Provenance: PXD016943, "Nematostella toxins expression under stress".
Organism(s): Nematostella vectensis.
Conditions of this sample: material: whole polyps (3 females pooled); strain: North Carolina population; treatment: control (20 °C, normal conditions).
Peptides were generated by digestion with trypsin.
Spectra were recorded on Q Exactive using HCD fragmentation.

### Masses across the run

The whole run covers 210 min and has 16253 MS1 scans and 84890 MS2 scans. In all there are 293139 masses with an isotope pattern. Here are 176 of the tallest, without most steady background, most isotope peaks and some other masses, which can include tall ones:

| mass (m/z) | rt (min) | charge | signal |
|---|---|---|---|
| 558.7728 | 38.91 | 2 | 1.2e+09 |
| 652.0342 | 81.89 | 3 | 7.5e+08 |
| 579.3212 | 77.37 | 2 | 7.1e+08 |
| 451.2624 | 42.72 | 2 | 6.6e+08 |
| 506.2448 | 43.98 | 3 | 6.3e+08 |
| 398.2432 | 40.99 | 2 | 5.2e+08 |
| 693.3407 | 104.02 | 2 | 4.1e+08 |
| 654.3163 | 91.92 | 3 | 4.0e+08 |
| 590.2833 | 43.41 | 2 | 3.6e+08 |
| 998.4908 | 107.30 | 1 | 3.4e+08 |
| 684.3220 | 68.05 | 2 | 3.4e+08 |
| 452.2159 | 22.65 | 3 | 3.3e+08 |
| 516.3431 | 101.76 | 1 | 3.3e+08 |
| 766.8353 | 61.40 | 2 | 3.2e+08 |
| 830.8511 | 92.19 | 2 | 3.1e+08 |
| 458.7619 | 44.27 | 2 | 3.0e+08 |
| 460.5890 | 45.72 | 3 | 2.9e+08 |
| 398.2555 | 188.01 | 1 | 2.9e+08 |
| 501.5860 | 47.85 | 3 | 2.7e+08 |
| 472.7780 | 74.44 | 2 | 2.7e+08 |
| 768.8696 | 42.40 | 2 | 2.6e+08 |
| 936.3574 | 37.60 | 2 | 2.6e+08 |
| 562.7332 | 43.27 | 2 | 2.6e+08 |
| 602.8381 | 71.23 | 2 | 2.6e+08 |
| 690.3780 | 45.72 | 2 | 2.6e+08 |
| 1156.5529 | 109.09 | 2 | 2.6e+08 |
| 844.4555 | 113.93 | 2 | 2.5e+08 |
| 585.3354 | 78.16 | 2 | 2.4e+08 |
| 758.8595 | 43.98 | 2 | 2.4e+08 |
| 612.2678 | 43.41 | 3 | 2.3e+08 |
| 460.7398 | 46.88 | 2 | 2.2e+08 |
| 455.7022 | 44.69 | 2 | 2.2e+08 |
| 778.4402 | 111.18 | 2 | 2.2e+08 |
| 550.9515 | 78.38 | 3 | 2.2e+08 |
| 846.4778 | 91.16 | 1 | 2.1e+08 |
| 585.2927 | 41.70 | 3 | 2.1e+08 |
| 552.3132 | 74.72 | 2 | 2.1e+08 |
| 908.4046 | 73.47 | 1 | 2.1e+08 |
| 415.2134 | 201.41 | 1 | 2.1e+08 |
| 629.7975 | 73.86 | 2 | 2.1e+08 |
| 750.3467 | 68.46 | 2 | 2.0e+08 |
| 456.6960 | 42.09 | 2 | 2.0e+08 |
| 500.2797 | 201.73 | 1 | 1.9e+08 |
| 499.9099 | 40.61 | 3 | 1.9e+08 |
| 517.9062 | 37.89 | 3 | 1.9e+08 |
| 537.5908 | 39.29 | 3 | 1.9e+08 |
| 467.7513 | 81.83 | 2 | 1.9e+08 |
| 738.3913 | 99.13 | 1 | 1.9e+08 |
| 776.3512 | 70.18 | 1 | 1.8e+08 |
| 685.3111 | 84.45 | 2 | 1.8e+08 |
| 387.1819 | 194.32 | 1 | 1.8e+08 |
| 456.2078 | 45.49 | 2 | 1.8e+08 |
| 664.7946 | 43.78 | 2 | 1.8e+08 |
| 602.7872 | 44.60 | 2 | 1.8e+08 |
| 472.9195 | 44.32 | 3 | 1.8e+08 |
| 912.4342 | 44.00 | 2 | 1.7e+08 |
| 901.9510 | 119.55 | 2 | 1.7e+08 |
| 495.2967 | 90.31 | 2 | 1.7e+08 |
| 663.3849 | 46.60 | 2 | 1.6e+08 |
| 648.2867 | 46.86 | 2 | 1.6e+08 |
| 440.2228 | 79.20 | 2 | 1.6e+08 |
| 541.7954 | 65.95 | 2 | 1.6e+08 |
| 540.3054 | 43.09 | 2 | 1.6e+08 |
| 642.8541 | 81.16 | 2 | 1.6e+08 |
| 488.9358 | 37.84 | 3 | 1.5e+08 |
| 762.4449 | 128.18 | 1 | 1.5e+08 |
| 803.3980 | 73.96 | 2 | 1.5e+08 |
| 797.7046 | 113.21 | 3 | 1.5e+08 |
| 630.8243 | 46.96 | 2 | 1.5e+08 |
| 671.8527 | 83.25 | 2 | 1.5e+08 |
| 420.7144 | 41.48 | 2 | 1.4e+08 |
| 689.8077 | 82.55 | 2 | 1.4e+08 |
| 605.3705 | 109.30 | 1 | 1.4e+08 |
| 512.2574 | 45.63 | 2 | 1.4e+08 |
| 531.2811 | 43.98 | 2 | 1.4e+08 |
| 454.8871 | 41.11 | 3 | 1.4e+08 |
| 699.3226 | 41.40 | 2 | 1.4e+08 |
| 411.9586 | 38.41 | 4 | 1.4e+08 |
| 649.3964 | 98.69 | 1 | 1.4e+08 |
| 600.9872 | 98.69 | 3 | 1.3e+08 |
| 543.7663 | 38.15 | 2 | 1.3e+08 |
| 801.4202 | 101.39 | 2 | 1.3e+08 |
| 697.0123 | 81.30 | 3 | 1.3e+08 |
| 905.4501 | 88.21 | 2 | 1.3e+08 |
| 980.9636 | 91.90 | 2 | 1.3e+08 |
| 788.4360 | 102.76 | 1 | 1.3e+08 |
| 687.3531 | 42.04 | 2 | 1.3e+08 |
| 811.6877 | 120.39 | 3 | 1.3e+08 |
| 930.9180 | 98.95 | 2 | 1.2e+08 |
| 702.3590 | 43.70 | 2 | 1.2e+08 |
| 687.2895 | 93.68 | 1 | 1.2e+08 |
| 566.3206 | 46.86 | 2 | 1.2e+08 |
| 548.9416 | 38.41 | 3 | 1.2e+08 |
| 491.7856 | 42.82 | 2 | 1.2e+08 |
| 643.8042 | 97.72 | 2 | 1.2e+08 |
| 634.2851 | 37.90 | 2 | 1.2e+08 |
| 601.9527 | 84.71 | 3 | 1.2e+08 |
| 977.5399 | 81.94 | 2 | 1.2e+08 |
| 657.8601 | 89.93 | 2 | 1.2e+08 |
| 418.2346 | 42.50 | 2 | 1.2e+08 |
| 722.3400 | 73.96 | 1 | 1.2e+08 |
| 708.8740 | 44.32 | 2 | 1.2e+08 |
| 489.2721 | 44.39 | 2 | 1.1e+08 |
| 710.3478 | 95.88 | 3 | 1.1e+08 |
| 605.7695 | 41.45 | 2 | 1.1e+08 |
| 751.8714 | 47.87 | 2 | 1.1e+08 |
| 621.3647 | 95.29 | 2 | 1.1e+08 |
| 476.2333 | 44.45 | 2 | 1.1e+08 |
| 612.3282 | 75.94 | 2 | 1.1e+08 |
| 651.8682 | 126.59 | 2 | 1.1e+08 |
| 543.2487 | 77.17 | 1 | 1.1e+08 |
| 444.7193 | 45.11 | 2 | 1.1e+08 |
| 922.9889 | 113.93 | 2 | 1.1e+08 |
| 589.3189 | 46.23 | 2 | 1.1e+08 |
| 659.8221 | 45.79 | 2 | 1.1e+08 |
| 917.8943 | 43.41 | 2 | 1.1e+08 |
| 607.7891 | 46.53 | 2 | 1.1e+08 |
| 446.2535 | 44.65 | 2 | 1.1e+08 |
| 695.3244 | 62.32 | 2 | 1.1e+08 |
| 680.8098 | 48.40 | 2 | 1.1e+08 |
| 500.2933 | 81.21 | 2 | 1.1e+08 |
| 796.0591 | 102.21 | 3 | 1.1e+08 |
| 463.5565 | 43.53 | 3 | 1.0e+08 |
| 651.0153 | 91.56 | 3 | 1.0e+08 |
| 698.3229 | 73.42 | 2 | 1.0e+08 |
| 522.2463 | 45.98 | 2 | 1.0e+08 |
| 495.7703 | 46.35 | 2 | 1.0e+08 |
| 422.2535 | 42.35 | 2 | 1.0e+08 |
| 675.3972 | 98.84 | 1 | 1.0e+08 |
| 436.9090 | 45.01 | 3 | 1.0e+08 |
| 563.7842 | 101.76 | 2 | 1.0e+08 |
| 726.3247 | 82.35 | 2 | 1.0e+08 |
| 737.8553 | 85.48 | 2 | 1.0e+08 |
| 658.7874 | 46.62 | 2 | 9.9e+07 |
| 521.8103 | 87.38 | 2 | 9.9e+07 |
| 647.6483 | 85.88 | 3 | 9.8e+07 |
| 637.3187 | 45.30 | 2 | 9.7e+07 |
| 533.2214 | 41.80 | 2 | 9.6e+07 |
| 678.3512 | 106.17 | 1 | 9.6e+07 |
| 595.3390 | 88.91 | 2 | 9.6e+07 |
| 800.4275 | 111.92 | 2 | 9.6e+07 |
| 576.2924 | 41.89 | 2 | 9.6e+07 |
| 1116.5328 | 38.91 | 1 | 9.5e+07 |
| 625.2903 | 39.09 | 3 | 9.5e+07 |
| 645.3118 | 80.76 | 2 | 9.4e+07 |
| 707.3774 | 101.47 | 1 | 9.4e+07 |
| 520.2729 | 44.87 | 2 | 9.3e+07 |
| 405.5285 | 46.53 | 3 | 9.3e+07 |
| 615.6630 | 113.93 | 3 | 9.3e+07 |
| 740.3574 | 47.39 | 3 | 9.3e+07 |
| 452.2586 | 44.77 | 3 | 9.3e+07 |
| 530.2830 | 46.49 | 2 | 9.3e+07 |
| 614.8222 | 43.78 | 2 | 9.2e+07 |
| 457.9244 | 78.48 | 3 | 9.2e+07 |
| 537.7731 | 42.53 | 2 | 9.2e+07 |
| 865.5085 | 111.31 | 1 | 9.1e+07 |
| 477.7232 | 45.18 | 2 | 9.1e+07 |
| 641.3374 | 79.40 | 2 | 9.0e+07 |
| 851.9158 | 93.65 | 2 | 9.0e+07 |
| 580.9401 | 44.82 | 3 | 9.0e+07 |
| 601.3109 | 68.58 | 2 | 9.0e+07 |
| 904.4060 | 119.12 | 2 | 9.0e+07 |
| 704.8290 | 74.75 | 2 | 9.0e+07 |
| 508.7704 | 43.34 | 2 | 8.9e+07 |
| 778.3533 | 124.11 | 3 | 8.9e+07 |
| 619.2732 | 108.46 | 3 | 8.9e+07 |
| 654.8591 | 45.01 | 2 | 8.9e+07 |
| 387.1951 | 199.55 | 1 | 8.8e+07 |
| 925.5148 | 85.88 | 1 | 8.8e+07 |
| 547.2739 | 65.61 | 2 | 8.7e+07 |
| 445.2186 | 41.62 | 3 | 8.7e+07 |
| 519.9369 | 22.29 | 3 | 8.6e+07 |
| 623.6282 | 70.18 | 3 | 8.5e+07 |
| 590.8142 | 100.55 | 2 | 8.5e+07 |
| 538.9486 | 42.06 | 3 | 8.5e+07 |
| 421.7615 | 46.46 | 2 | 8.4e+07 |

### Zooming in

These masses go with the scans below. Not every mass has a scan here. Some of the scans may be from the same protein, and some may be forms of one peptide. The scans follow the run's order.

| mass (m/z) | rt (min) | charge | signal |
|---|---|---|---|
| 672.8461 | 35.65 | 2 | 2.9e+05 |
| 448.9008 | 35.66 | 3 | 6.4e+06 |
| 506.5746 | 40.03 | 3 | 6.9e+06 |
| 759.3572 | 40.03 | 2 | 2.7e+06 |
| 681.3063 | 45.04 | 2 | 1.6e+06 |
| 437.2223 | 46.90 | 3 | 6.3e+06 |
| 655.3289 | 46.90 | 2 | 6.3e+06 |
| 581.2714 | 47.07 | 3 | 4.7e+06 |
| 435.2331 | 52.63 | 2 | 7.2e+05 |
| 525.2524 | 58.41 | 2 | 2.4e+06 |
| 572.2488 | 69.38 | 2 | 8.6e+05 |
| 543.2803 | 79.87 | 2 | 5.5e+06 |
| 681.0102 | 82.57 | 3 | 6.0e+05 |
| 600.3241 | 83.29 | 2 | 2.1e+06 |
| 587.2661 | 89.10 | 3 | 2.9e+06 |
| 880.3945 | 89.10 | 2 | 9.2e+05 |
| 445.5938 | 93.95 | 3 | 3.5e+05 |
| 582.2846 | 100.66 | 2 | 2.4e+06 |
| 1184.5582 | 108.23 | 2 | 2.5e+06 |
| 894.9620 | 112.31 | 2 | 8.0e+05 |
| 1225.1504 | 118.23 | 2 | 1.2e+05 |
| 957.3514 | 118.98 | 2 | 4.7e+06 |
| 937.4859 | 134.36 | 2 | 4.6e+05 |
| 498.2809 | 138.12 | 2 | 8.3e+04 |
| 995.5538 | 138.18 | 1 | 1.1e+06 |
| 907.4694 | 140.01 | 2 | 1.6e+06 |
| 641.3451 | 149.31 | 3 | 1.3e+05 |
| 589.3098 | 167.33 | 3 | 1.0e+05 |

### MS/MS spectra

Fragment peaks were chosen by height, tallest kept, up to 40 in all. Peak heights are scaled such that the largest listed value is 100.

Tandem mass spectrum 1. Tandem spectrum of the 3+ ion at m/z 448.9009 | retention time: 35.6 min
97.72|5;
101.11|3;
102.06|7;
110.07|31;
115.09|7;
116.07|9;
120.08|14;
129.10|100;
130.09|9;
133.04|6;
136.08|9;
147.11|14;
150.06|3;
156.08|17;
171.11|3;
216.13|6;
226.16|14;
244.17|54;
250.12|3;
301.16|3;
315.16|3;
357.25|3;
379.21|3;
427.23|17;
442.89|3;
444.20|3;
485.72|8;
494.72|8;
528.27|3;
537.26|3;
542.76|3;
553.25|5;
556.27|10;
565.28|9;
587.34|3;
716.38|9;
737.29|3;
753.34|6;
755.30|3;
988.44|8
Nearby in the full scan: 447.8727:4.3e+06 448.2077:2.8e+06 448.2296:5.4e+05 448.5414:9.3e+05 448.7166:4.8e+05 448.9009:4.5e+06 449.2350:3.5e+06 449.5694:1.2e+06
Best candidate: SKEFHEETLPK
Probability: 0.99
Source protein: Glutathione transferase (NEMVEDRAFT_v1g192646, A7SR87)
Peak assignments: 147.11 is y1, 244.17 is y2, 357.25 is y3, 587.34 is y5, 716.38 is y6, 427.23 is y7++, 565.28 is y9++, 216.13 is b2, 315.16 is b5++, 444.20 is b7++, 988.44 is b8, 494.72 is b8++, 129.10 is y1-H2O, 130.09 is y1-NH3, 226.16 is y2-H2O, 556.27 is y9-H2O++, 485.72 is b8-H2O++, 442.89 is precursor-H2O+++, 101.11 is Imm-K, 102.06 is Imm-E, 110.07 is Imm-H, 120.08 is Imm-F

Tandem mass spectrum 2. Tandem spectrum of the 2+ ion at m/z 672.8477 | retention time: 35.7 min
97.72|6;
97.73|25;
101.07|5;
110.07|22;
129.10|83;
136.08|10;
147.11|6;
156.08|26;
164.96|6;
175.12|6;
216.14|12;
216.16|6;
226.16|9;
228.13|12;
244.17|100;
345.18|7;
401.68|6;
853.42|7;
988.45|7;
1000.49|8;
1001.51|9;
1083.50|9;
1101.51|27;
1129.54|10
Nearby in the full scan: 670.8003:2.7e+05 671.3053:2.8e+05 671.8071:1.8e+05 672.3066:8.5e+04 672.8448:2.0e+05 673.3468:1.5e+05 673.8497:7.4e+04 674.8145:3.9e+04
Same neutral mass as scan 1, in a different charge state and at about the same time. Shared peaks include scan 1's b2, b8, y1 and y2.
Best candidate: SKEFHEETLPK
Probability: 0.99
Source protein: Glutathione transferase (NEMVEDRAFT_v1g192646, A7SR87)
Peak assignments: 147.11 is y1, 244.17 is y2, 1000.49 is y8, 1129.54 is y9, 216.14 is b2, 345.18 is b3, 988.45 is b8, 1101.51 is b9, 129.10 is y1-H2O, 226.16 is y2-H2O, 1083.50 is b9-H2O, 110.07 is Imm-H, 1001.51 is y8 13C

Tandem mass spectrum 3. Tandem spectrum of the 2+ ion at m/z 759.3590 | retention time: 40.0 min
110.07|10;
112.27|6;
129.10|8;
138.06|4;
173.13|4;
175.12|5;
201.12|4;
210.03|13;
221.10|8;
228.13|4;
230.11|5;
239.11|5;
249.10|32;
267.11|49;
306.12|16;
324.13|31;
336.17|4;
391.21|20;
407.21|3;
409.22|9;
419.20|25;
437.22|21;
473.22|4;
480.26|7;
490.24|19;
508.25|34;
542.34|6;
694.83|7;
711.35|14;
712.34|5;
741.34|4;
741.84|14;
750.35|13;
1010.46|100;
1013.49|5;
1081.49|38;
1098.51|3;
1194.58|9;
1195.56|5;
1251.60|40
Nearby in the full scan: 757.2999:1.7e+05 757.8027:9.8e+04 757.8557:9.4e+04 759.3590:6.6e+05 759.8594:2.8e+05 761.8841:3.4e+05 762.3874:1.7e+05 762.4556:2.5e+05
Best candidate: EHGLAPSDSYSQAR
Probability: 0.99
Source protein: Glutathione transferase (NEMVEDRAFT_v1g192646, A7SR87)
Peak assignments: 175.12 is y1, 711.35 is y6, 1010.46 is y9, 1081.49 is y10, 1194.58 is y11, 1251.60 is y12, 694.83 is y13++, 267.11 is b2, 324.13 is b3, 437.22 is b4, 508.25 is b5, 249.10 is b2-H2O, 306.12 is b3-H2O, 419.20 is b4-H2O, 490.24 is b5-H2O, 239.11 is a2, 409.22 is a4, 480.26 is a5, 750.35 is precursor-H2O++, 110.07 is Imm-H

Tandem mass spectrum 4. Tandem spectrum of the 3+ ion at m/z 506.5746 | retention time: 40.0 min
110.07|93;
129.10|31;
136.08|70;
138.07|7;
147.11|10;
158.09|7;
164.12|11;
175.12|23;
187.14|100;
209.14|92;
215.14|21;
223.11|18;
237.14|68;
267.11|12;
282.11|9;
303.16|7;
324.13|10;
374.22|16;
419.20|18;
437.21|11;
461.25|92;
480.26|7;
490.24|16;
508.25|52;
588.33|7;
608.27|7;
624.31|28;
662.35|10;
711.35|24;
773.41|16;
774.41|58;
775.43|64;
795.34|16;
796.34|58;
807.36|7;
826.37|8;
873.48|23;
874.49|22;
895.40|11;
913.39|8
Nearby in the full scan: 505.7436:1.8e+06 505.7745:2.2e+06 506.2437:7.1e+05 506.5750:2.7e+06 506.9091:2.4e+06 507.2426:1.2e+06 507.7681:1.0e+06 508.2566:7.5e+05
The same neutral mass as scan 3, in a different charge state and at about the same time. The peaks in common include scan 3's b2, b3, b4, b5, y1 and y6.
Best candidate: EHGLAPSDSYSQAR
Probability: 0.99
Source protein: Glutathione transferase (NEMVEDRAFT_v1g192646, A7SR87)
Peak assignments: 175.12 is y1, 374.22 is y3, 461.25 is y4, 624.31 is y5, 711.35 is y6, 826.37 is y7, 267.11 is b2, 324.13 is b3, 437.21 is b4, 508.25 is b5, 303.16 is b6++, 158.09 is y1-NH3, 895.40 is y8-H2O, 419.20 is b4-H2O, 490.24 is b5-H2O, 480.26 is a5, 110.07 is Imm-H, 136.08 is Imm-Y

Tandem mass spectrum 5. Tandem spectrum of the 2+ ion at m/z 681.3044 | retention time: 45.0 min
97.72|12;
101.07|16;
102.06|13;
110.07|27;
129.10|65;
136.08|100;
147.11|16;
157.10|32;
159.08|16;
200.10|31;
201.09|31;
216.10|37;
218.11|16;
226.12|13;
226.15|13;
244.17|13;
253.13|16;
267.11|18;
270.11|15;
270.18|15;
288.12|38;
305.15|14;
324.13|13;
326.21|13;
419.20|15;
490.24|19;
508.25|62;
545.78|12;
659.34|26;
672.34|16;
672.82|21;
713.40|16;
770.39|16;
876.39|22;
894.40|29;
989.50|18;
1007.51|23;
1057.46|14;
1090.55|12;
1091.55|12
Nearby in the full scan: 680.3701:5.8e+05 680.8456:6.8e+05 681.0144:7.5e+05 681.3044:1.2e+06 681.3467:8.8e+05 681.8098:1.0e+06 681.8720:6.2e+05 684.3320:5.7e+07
Relative to scan 4, the neutral mass is about 156.11 Da lighter. Recurring here: that scan's b2, b3 and b5. Moved by the same mass: scan 4's y3 to 218.11 (y2 here), y4 to 305.15 (y3 here).
Best candidate: EHGLAPSDSYSQA
Probability: 0.99
Source protein: Glutathione transferase (NEMVEDRAFT_v1g192646, A7SR87)
Peak assignments: 218.11 is y2, 305.15 is y3, 267.11 is b2, 324.13 is b3, 508.25 is b5, 894.40 is b9, 1057.46 is b10, 200.10 is y2-H2O, 201.09 is y2-NH3, 288.12 is y3-NH3, 419.20 is b4-H2O, 490.24 is b5-H2O, 876.39 is b9-H2O, 102.06 is a1, 216.10 is int SQ, 101.07 is Imm-Q, 110.07 is Imm-H, 136.08 is Imm-Y

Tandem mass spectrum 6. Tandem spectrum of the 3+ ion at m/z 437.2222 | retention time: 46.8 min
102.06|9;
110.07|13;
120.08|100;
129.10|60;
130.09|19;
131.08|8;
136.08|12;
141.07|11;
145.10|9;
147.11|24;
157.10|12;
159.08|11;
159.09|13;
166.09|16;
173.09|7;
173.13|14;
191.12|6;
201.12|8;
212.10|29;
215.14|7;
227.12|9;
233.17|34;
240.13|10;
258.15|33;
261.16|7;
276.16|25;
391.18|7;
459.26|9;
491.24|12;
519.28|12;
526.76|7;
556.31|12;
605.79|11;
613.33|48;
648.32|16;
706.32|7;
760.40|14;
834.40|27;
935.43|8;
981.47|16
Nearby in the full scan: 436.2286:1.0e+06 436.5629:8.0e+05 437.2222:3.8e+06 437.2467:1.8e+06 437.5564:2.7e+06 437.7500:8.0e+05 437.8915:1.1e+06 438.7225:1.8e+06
Best candidate: VGTAFWEKDEK
Probability: 0.99
Source protein: Glutathione transferase (NEMVEDRAFT_v1g192646, A7SR87)
Peak assignments: 147.11 is y1, 276.16 is y2, 391.18 is y3, 519.28 is y4, 648.32 is y5, 834.40 is y6, 981.47 is y7, 491.24 is y7++, 526.76 is y8++, 605.79 is y10++, 157.10 is b2, 258.15 is b3, 130.09 is y1-NH3, 240.13 is b3-H2O, 129.10 is a2, 131.08 is int GT-CO, 141.07 is int GT-H2O, 145.10 is int TA-CO, 159.08 is int GT, 173.09 is int TA, 102.06 is Imm-E, 120.08 is Imm-F, 159.09 is Imm-W

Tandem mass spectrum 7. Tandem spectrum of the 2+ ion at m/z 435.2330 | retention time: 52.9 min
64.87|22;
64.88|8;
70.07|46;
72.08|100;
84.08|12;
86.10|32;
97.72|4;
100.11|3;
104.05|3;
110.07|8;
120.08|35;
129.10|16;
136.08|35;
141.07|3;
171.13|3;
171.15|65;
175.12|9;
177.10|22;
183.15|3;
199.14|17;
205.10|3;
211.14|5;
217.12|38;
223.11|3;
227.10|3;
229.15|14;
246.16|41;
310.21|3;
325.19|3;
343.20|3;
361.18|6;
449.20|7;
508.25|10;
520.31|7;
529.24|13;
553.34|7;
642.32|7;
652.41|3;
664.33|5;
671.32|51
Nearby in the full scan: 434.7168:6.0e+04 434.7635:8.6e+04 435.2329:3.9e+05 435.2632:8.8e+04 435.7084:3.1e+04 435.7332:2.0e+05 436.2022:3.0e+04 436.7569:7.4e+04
Best candidate: VVYFDAR
Probability: 0.98
Source protein: Glutathione transferase (NEMVEDRAFT_v1g192646, A7SR87)
Peak assignments: 175.12 is y1, 246.16 is y2, 361.18 is y3, 508.25 is y4, 671.32 is y5, 199.14 is b2, 171.15 is a2, 72.08 is Imm-V, 120.08 is Imm-F, 136.08 is Imm-Y

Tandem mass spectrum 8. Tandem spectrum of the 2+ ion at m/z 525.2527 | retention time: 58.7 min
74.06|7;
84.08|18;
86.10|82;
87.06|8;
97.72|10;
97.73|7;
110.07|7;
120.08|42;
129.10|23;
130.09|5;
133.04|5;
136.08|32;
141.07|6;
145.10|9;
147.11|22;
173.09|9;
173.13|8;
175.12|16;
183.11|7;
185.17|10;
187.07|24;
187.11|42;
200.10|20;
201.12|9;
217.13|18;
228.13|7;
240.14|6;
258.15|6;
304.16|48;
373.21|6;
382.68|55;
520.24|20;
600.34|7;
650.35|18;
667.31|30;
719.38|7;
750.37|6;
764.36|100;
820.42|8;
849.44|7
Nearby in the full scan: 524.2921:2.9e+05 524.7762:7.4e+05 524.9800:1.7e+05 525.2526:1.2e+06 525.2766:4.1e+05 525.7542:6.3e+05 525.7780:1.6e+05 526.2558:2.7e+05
Best candidate: ADVPFTDER
Probability: 0.99
Source protein: Glutathione transferase (NEMVEDRAFT_v1g192646, A7SR87)
Peak assignments: 175.12 is y1, 304.16 is y2, 520.24 is y4, 667.31 is y5, 764.36 is y6, 382.68 is y6++, 187.07 is b2, 258.15 is a3, 74.06 is Imm-T, 120.08 is Imm-F

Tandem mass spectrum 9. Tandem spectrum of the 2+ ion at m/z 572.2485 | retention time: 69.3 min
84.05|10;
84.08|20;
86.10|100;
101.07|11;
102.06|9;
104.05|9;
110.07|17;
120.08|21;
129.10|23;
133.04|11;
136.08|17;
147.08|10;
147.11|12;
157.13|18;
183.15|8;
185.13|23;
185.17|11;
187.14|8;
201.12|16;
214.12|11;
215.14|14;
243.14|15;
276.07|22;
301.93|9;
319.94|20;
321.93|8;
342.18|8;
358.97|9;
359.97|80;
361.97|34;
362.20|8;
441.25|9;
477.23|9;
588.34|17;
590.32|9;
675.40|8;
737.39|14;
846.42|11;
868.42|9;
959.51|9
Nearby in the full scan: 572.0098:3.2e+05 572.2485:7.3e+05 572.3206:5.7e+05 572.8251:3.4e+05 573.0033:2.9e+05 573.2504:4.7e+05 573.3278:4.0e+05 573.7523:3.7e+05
Best candidate: C[Carbamidomethyl]DMFLDNTK
Probability: 0.99
Source protein: Glutathione transferase (NEMVEDRAFT_v1g192646, A7SR87)
Peak assignments: 147.11 is y1, 362.20 is y3, 477.23 is y4, 590.32 is y5, 737.39 is y6, 868.42 is y7, 276.07 is b2, 129.10 is y1-H2O, 133.04 is a1, 84.08 is Imm-K-NH3, 86.10 is Imm-L/I, 104.05 is Imm-M, 120.08 is Imm-F

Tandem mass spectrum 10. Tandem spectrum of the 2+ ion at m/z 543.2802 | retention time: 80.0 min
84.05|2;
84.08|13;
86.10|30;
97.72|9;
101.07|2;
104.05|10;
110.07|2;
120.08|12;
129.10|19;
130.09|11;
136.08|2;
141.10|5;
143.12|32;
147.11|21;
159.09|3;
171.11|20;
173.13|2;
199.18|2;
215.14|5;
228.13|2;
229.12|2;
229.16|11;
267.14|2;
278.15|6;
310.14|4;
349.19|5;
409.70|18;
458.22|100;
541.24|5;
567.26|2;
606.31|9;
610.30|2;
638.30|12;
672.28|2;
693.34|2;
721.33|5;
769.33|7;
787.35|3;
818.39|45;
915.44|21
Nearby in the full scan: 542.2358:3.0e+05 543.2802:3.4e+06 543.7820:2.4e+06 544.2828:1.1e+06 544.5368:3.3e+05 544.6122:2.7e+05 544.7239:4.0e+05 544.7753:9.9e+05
Best candidate: VAPPDWAAMK
Probability: 0.99
Source protein: Glutathione transferase (NEMVEDRAFT_v1g192646, A7SR87)
Peak assignments: 147.11 is y1, 278.15 is y2, 349.19 is y3, 606.31 is y5, 721.33 is y6, 818.39 is y7, 409.70 is y7++, 915.44 is y8, 458.22 is y8++, 171.11 is b2, 129.10 is y1-H2O, 130.09 is y1-NH3, 143.12 is a2, 310.14 is int PPD, 541.24 is int PDWAA, 567.26 is int PPDWA, 638.30 is int PPDWAA, 672.28 is int PDWAAM, 84.08 is Imm-K-NH3, 104.05 is Imm-M, 159.09 is Imm-W

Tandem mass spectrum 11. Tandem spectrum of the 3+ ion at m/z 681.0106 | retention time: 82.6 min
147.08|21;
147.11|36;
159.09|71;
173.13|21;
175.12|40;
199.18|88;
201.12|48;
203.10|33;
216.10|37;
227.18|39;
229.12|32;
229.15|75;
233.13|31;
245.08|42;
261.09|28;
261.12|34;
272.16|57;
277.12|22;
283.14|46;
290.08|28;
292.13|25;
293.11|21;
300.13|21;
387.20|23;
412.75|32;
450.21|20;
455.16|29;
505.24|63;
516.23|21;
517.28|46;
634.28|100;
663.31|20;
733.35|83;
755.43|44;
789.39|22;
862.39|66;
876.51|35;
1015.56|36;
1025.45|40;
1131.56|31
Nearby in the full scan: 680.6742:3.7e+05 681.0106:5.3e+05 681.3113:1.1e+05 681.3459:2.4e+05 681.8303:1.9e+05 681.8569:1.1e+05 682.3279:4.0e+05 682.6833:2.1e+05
Best candidate: LIDKDGLPYYEVESNER selected as M+1
Probability: 0.99
Source protein: Heat shock 70 kDa protein 14 (NEMVEDRAFT_v1g79267, A7RF55)
Peak assignments: 175.12 is y1, 505.24 is y4, 634.28 is y5, 733.35 is y6, 862.39 is y7, 1025.45 is y8, 227.18 is b2, 755.43 is b7, 1015.56 is b9, 199.18 is a2

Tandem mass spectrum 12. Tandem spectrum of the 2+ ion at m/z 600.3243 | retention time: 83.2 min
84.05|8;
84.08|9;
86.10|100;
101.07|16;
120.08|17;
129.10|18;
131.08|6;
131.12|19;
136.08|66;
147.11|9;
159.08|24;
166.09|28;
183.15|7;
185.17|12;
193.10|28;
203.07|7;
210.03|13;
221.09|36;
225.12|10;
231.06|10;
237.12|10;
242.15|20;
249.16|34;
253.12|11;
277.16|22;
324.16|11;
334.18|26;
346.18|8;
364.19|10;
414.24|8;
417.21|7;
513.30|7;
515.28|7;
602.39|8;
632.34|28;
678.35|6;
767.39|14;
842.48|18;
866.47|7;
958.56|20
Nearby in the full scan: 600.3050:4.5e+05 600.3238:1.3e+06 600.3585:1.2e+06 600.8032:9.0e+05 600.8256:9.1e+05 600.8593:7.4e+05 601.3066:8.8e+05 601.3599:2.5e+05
Best candidate: GYLVGDKITYA
Probability: 0.65
Close rivals: something unlisted 0.35
Source protein: Glutathione transferase (NEMVEDRAFT_v1g192646, A7SR87), if the peptide is right
Peak assignments: 253.12 is y2, 767.39 is y7, 866.47 is y8, 221.09 is b2, 334.18 is b3, 193.10 is a2, 414.24 is int GDKI, 84.08 is Imm-K-NH3, 86.10 is Imm-L/I, 136.08 is Imm-Y

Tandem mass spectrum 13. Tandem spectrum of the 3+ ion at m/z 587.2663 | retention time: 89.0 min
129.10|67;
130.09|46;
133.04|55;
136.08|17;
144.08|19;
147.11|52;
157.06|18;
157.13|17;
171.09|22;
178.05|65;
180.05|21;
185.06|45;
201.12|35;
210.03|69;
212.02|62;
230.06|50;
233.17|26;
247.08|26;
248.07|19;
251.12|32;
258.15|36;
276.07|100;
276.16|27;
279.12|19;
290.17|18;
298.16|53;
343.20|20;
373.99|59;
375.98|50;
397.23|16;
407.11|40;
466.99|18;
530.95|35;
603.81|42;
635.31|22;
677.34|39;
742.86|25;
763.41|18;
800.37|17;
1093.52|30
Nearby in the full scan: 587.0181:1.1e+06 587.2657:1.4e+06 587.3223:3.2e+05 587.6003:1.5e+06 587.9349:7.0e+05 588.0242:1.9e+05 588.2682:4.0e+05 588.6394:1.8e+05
Relative to scan 9, this peptide measures about 616.29 Da heavier. The peaks in common include scan 9's b2 and y1. Moved by the same mass: that scan's y4 to 1093.52 (y9 here).
Best candidate: C[Carbamidomethyl]DMFLDNTKDMIEK
Probability: 0.99
Source protein: Glutathione transferase (NEMVEDRAFT_v1g192646, A7SR87)
Peak assignments: 147.11 is y1, 276.16 is y2, 635.31 is y5, 763.41 is y6, 1093.52 is y9, 603.81 is y10++, 677.34 is y11++, 742.86 is y12++, 800.37 is y13++, 276.07 is b2, 407.11 is b3, 129.10 is y1-H2O, 130.09 is y1-NH3, 258.15 is y2-H2O, 133.04 is a1, 248.07 is a2

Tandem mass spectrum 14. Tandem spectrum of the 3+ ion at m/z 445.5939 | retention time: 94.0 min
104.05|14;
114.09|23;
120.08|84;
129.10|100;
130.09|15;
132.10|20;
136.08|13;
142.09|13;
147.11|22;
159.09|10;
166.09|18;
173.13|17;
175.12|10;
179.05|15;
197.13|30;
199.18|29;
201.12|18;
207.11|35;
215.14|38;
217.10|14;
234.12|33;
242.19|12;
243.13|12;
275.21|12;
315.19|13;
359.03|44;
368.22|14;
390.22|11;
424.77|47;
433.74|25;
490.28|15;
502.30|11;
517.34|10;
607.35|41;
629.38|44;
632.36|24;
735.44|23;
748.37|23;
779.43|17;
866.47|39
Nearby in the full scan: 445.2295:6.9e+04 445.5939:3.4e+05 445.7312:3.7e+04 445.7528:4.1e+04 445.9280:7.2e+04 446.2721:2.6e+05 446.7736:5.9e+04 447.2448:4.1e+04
Best candidate: ELILSFDEIKK
Probability: 0.99
Source protein: Ran GTPase-activating protein 1 (NEMVEDRAFT_v1g218953, A7SXB3)
Peak assignments: 147.11 is y1, 275.21 is y2, 517.34 is y4, 632.36 is y5, 779.43 is y6, 390.22 is y6++, 866.47 is y7, 433.74 is y7++, 490.28 is y8++, 243.13 is b2, 129.10 is y1-H2O, 130.09 is y1-NH3, 215.14 is a2, 120.08 is Imm-F

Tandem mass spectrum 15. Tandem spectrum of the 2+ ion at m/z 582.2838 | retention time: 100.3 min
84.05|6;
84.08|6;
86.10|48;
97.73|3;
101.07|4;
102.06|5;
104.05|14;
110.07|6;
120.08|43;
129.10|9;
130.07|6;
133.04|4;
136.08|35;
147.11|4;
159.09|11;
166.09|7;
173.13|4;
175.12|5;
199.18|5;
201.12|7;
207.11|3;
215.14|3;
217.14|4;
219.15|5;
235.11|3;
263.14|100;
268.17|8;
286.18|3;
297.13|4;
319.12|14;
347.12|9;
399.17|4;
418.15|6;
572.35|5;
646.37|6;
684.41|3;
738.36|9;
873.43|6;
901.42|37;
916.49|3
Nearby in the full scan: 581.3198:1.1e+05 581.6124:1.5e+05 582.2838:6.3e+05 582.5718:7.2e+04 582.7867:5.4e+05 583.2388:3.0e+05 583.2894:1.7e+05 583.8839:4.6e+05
Best candidate: KPNPDWYPF
Probability: 0.90
Source protein: Glutathione transferase (NEMVEDRAFT_v1g192646, A7SR87)
Peak assignments: 166.09 is y1, 263.14 is y2, 738.36 is b6, 901.42 is b7, 873.43 is a7, 399.17 is int PDW, 84.08 is Imm-K-NH3, 120.08 is Imm-F, 136.08 is Imm-Y, 159.09 is Imm-W

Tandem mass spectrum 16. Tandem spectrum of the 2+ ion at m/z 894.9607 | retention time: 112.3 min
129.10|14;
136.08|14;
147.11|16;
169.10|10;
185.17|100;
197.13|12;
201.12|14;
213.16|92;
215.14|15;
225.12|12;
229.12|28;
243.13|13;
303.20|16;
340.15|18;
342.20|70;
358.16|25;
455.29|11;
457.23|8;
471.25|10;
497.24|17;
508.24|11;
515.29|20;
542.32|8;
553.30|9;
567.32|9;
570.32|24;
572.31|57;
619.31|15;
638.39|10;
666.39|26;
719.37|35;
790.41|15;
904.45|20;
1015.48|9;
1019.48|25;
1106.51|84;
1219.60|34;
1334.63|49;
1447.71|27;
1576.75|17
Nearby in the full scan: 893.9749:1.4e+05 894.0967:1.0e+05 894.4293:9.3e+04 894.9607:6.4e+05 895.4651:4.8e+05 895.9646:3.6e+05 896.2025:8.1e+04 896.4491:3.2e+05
Best candidate: LVELDLSDNAFGPDGVK
Probability: 0.99
Source protein: Ran GTPase-activating protein 1 (NEMVEDRAFT_v1g218953, A7SXB3)
Peak assignments: 147.11 is y1, 303.20 is y3, 515.29 is y5, 572.31 is y6, 719.37 is y7, 790.41 is y8, 904.45 is y9, 1019.48 is y10, 1106.51 is y11, 1219.60 is y12, 1334.63 is y13, 1447.71 is y14, 1576.75 is y15, 213.16 is b2, 342.20 is b3, 455.29 is b4, 570.32 is b5, 129.10 is y1-H2O, 185.17 is a2, 542.32 is a5, 201.12 is int LS, 215.14 is int EL-CO, 225.12 is int EL-H2O, 229.12 is int VE, 243.13 is int EL, 340.15 is int ELD-H2O, 358.16 is int ELD, 457.23 is int VELD, 471.25 is int ELDL

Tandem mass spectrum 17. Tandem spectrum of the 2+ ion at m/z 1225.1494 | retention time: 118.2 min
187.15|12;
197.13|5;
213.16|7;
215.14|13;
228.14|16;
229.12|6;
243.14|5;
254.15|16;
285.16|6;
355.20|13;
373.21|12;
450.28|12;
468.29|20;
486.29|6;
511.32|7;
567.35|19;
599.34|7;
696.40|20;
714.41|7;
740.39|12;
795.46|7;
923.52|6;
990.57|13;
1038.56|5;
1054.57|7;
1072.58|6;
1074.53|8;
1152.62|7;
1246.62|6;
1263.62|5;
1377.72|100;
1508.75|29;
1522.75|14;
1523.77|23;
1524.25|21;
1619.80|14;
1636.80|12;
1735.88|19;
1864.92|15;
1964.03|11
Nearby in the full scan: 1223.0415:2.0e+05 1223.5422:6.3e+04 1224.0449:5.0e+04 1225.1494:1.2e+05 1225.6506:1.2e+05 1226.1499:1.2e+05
Best candidate: TIGTLVEVQMPQNGIQHEGITAL
Probability: 0.99
Source protein: Ran GTPase-activating protein 1 (NEMVEDRAFT_v1g218953, A7SXB3)
Peak assignments: 740.39 is y7, 1038.56 is y10, 1152.62 is y11, 1377.72 is y13, 1508.75 is y14, 1636.80 is y15, 1735.88 is y16, 1864.92 is y17, 215.14 is b2, 373.21 is b4, 486.29 is b5, 714.41 is b7, 1072.58 is b10, 1263.62 is y12-NH3, 1619.80 is y15-NH3, 197.13 is b2-H2O, 254.15 is b3-H2O, 355.20 is b4-H2O, 468.29 is b5-H2O, 567.35 is b6-H2O, 696.40 is b7-H2O, 795.46 is b8-H2O, 923.52 is b9-H2O, 1054.57 is b10-H2O, 187.15 is a2, 213.16 is int LV, 228.14 is int VQ, 229.12 is int VE, 285.16 is int NGI

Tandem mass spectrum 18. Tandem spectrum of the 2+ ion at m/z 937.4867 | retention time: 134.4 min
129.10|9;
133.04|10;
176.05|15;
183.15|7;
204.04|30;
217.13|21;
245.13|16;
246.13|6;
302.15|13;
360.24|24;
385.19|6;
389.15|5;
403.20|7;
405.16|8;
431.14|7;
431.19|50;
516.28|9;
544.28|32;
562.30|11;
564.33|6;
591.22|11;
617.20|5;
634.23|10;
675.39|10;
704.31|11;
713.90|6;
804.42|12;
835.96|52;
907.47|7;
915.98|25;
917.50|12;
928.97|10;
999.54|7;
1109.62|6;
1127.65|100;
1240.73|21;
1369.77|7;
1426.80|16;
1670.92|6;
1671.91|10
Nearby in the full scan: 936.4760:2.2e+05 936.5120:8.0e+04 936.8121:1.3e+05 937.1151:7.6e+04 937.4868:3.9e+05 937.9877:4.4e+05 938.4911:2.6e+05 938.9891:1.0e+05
Best candidate: [Carbamyl]-C[Carbamidomethyl]PFGELPLLEISDGRK
Probability: 0.90
Source protein: Glutathione transferase (NEMVEDRAFT_v1g192646, A7SR87)
Peak assignments: 360.24 is y3, 562.30 is y5, 675.39 is y6, 804.42 is y7, 917.50 is y8, 1127.65 is y10, 564.33 is y10++, 1240.73 is y11, 1369.77 is y12, 1426.80 is y13, 713.90 is y13++, 1670.92 is y15, 835.96 is y15++, 204.04 is b1, 634.23 is b5, 129.10 is y1-H2O, 176.05 is a1, 928.97 is precursor-NH3++, 217.13 is int PF-CO, 245.13 is int PF, 302.15 is int PFG, 431.19 is int PFGE, 544.28 is int PFGEL, 133.04 is Imm-C(cam), 1671.91 is y15 13C

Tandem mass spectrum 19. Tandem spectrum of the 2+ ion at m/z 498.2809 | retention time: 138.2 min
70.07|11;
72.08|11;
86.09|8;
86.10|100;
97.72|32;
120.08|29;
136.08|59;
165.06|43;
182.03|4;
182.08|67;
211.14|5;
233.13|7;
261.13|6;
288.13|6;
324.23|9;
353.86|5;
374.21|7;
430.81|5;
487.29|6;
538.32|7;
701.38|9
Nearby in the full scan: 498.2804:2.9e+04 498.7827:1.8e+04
Best candidate: YPLLVDLY
Probability: 0.99
Source protein: Glutathione transferase (NEMVEDRAFT_v1g192646, A7SR87)
Peak assignments: 182.08 is y1, 261.13 is b2, 374.21 is b3, 487.29 is b4, 701.38 is b6, 233.13 is a2, 211.14 is int PL, 324.23 is int PLL, 538.32 is int PLLVD, 70.07 is Imm-P, 72.08 is Imm-V, 86.10 is Imm-L/I, 136.08 is Imm-Y

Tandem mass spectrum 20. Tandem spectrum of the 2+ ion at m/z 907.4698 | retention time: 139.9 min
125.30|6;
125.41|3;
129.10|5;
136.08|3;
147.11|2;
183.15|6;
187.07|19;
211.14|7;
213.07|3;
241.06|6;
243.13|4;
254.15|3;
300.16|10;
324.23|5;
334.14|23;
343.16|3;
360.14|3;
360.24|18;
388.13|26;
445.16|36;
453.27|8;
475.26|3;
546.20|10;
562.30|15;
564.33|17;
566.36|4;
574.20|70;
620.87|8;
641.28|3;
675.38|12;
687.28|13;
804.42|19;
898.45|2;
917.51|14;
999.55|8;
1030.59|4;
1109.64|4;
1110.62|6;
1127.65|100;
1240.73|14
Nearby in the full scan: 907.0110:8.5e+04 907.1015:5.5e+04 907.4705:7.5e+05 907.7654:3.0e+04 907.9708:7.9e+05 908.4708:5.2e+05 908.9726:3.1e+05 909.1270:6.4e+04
Against scan 18, the neutral mass is about 60.03 Da lighter. Recurring here: scan 18's y3, y5, y6, y7, y8, y10, y10++ and y11. Shifted by that mass: that scan's b5 to 574.20.
Best candidate: C[Pyro-carbamidomethyl]PFGELPLLEISDGRK
Probability: 0.75
Close rivals: something unlisted 0.25
Source protein: Glutathione transferase (NEMVEDRAFT_v1g192646, A7SR87), if the peptide is right
Peak assignments: 147.11 is y1, 360.24 is y3, 475.26 is y4, 562.30 is y5, 675.38 is y6, 804.42 is y7, 917.51 is y8, 1030.59 is y9, 1127.65 is y10, 564.33 is y10++, 1240.73 is y11, 620.87 is y11++, 241.06 is b2, 388.13 is b3, 445.16 is b4, 574.20 is b5, 687.28 is b6, 129.10 is y1-H2O, 1109.64 is y10-H2O, 1110.62 is y10-NH3, 213.07 is a2, 360.14 is a3, 546.20 is a5, 898.45 is precursor-H2O++, 183.15 is int LP-CO, 187.07 is int GE, 211.14 is int LP, 243.13 is int EL, 300.16 is int GEL, 324.23 is int LPL, 334.14 is int FGE, 453.27 is int ELPL, 566.36 is int PLLEI

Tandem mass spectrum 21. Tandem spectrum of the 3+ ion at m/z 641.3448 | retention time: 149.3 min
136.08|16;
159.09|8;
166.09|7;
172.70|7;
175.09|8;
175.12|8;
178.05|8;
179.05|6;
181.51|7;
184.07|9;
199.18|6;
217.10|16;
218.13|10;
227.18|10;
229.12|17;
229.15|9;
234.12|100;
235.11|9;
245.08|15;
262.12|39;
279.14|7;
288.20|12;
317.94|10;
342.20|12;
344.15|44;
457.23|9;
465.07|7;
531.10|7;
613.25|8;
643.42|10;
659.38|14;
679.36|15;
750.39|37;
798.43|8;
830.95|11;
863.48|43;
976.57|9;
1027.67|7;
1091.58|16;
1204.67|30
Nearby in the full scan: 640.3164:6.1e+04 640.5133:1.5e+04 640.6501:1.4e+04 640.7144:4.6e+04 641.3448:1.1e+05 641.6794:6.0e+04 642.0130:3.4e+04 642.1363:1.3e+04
Best candidate: NFDEVLLDLLANDFKR
Probability: 0.99
Source protein: Heat shock 70 kDa protein 14 (NEMVEDRAFT_v1g79267, A7RF55)
Peak assignments: 175.12 is y1, 679.36 is y5, 750.39 is y6, 863.48 is y7, 976.57 is y8, 1091.58 is y9, 1204.67 is y10, 659.38 is y11++, 830.95 is y14++, 262.12 is b2, 234.12 is a2, 199.18 is int LL-CO, 227.18 is int LL, 229.12 is int EV, 245.08 is int DE, 342.20 is int EVL, 344.15 is int DEV

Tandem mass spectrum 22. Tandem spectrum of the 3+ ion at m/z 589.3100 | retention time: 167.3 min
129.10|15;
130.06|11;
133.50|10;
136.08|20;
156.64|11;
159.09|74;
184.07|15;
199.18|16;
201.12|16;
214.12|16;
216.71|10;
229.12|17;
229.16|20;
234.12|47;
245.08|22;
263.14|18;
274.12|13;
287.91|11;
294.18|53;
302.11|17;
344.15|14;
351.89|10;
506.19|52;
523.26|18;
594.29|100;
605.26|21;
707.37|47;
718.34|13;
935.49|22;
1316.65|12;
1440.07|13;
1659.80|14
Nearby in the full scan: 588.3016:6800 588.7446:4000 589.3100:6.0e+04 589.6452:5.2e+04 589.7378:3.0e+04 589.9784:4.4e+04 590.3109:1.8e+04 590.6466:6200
Against scan 21, the neutral mass is about 156.10 Da lighter. Shifted by that mass: scan 21's y5 to 523.26 (y4 here), y6 to 594.29 (y5 here), y7 to 707.37 (y6 here), y9 to 935.49 (y8 here).
Best candidate: NFDEVLLDLLANDFK
Probability: 0.99
Source protein: Heat shock 70 kDa protein 14 (NEMVEDRAFT_v1g79267, A7RF55)
Peak assignments: 294.18 is y2, 523.26 is y4, 594.29 is y5, 707.37 is y6, 935.49 is y8, 506.19 is b4, 605.26 is b5, 718.34 is b6, 129.10 is y1-H2O, 234.12 is a2, 201.12 is int EV-CO, 229.12 is int EV, 245.08 is int DE, 344.15 is int DEV

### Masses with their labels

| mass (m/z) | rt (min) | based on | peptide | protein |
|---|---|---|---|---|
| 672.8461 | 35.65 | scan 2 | SKEFHEETLPK | Glutathione transferase (A7SR87) |
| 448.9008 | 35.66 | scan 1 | SKEFHEETLPK | Glutathione transferase (A7SR87) |
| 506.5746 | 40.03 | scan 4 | EHGLAPSDSYSQAR | Glutathione transferase (A7SR87) |
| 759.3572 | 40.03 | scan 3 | EHGLAPSDSYSQAR | Glutathione transferase (A7SR87) |
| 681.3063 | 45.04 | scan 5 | EHGLAPSDSYSQA | Glutathione transferase (A7SR87) |
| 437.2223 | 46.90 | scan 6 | VGTAFWEKDEK | Glutathione transferase (A7SR87) |
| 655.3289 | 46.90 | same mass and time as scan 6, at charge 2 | VGTAFWEKDEK | Glutathione transferase (A7SR87) |
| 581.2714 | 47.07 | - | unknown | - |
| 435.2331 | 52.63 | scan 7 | VVYFDAR | Glutathione transferase (A7SR87) |
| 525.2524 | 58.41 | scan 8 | ADVPFTDER | Glutathione transferase (A7SR87) |
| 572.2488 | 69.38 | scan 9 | C[Carbamidomethyl]DMFLDNTK | Glutathione transferase (A7SR87) |
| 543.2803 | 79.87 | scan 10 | VAPPDWAAMK | Glutathione transferase (A7SR87) |
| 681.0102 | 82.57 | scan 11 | LIDKDGLPYYEVESNER selected as M+1 | Heat shock 70 kDa protein 14 (A7RF55) |
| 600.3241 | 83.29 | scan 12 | GYLVGDKITYA (uncertain) | Glutathione transferase (A7SR87), if the peptide is right |
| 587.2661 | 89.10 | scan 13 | C[Carbamidomethyl]DMFLDNTKDMIEK | Glutathione transferase (A7SR87) |
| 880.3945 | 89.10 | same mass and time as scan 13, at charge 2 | C[Carbamidomethyl]DMFLDNTKDMIEK | Glutathione transferase (A7SR87) |
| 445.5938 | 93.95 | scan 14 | ELILSFDEIKK | Ran GTPase-activating protein 1 (A7SXB3) |
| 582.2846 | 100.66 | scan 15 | KPNPDWYPF | Glutathione transferase (A7SR87) |
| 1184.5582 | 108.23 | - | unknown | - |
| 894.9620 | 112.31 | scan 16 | LVELDLSDNAFGPDGVK | Ran GTPase-activating protein 1 (A7SXB3) |
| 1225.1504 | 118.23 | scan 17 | TIGTLVEVQMPQNGIQHEGITAL | Ran GTPase-activating protein 1 (A7SXB3) |
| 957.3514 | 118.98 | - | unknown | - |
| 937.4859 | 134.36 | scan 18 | [Carbamyl]-C[Carbamidomethyl]PFGELPLLEISDGRK | Glutathione transferase (A7SR87) |
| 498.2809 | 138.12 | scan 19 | YPLLVDLY | Glutathione transferase (A7SR87) |
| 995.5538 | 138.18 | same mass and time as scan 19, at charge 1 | YPLLVDLY | Glutathione transferase (A7SR87) |
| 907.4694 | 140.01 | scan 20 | C[Pyro-carbamidomethyl]PFGELPLLEISDGRK (uncertain) | Glutathione transferase (A7SR87), if the peptide is right |
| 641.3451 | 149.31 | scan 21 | NFDEVLLDLLANDFKR | Heat shock 70 kDa protein 14 (A7RF55) |
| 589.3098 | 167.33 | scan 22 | NFDEVLLDLLANDFK | Heat shock 70 kDa protein 14 (A7RF55) |

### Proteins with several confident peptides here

- Scans 1, 2, 3, 4, 5, 6, 7, 8, 9, 10, 13, 15, 18 and 19: 12 peptides of Glutathione transferase (NEMVEDRAFT_v1g192646, A7SR87). These scans cover residues 7-13, 26-44, 49-64, 78-116, 122-132, 185-192 and 209-217 of its 217 residues. Scans 12 and 20 may belong here too.
- Scans 11, 21 and 22: 3 peptides of Heat shock 70 kDa protein 14 (NEMVEDRAFT_v1g79267, A7RF55). These scans cover residues 94-110 and 227-242 of its 391 residues.
- Scans 14, 16 and 17: 3 peptides of Ran GTPase-activating protein 1 (NEMVEDRAFT_v1g218953, A7SXB3). These scans cover residues 117-133, 209-231 and 300-310 of its 355 residues.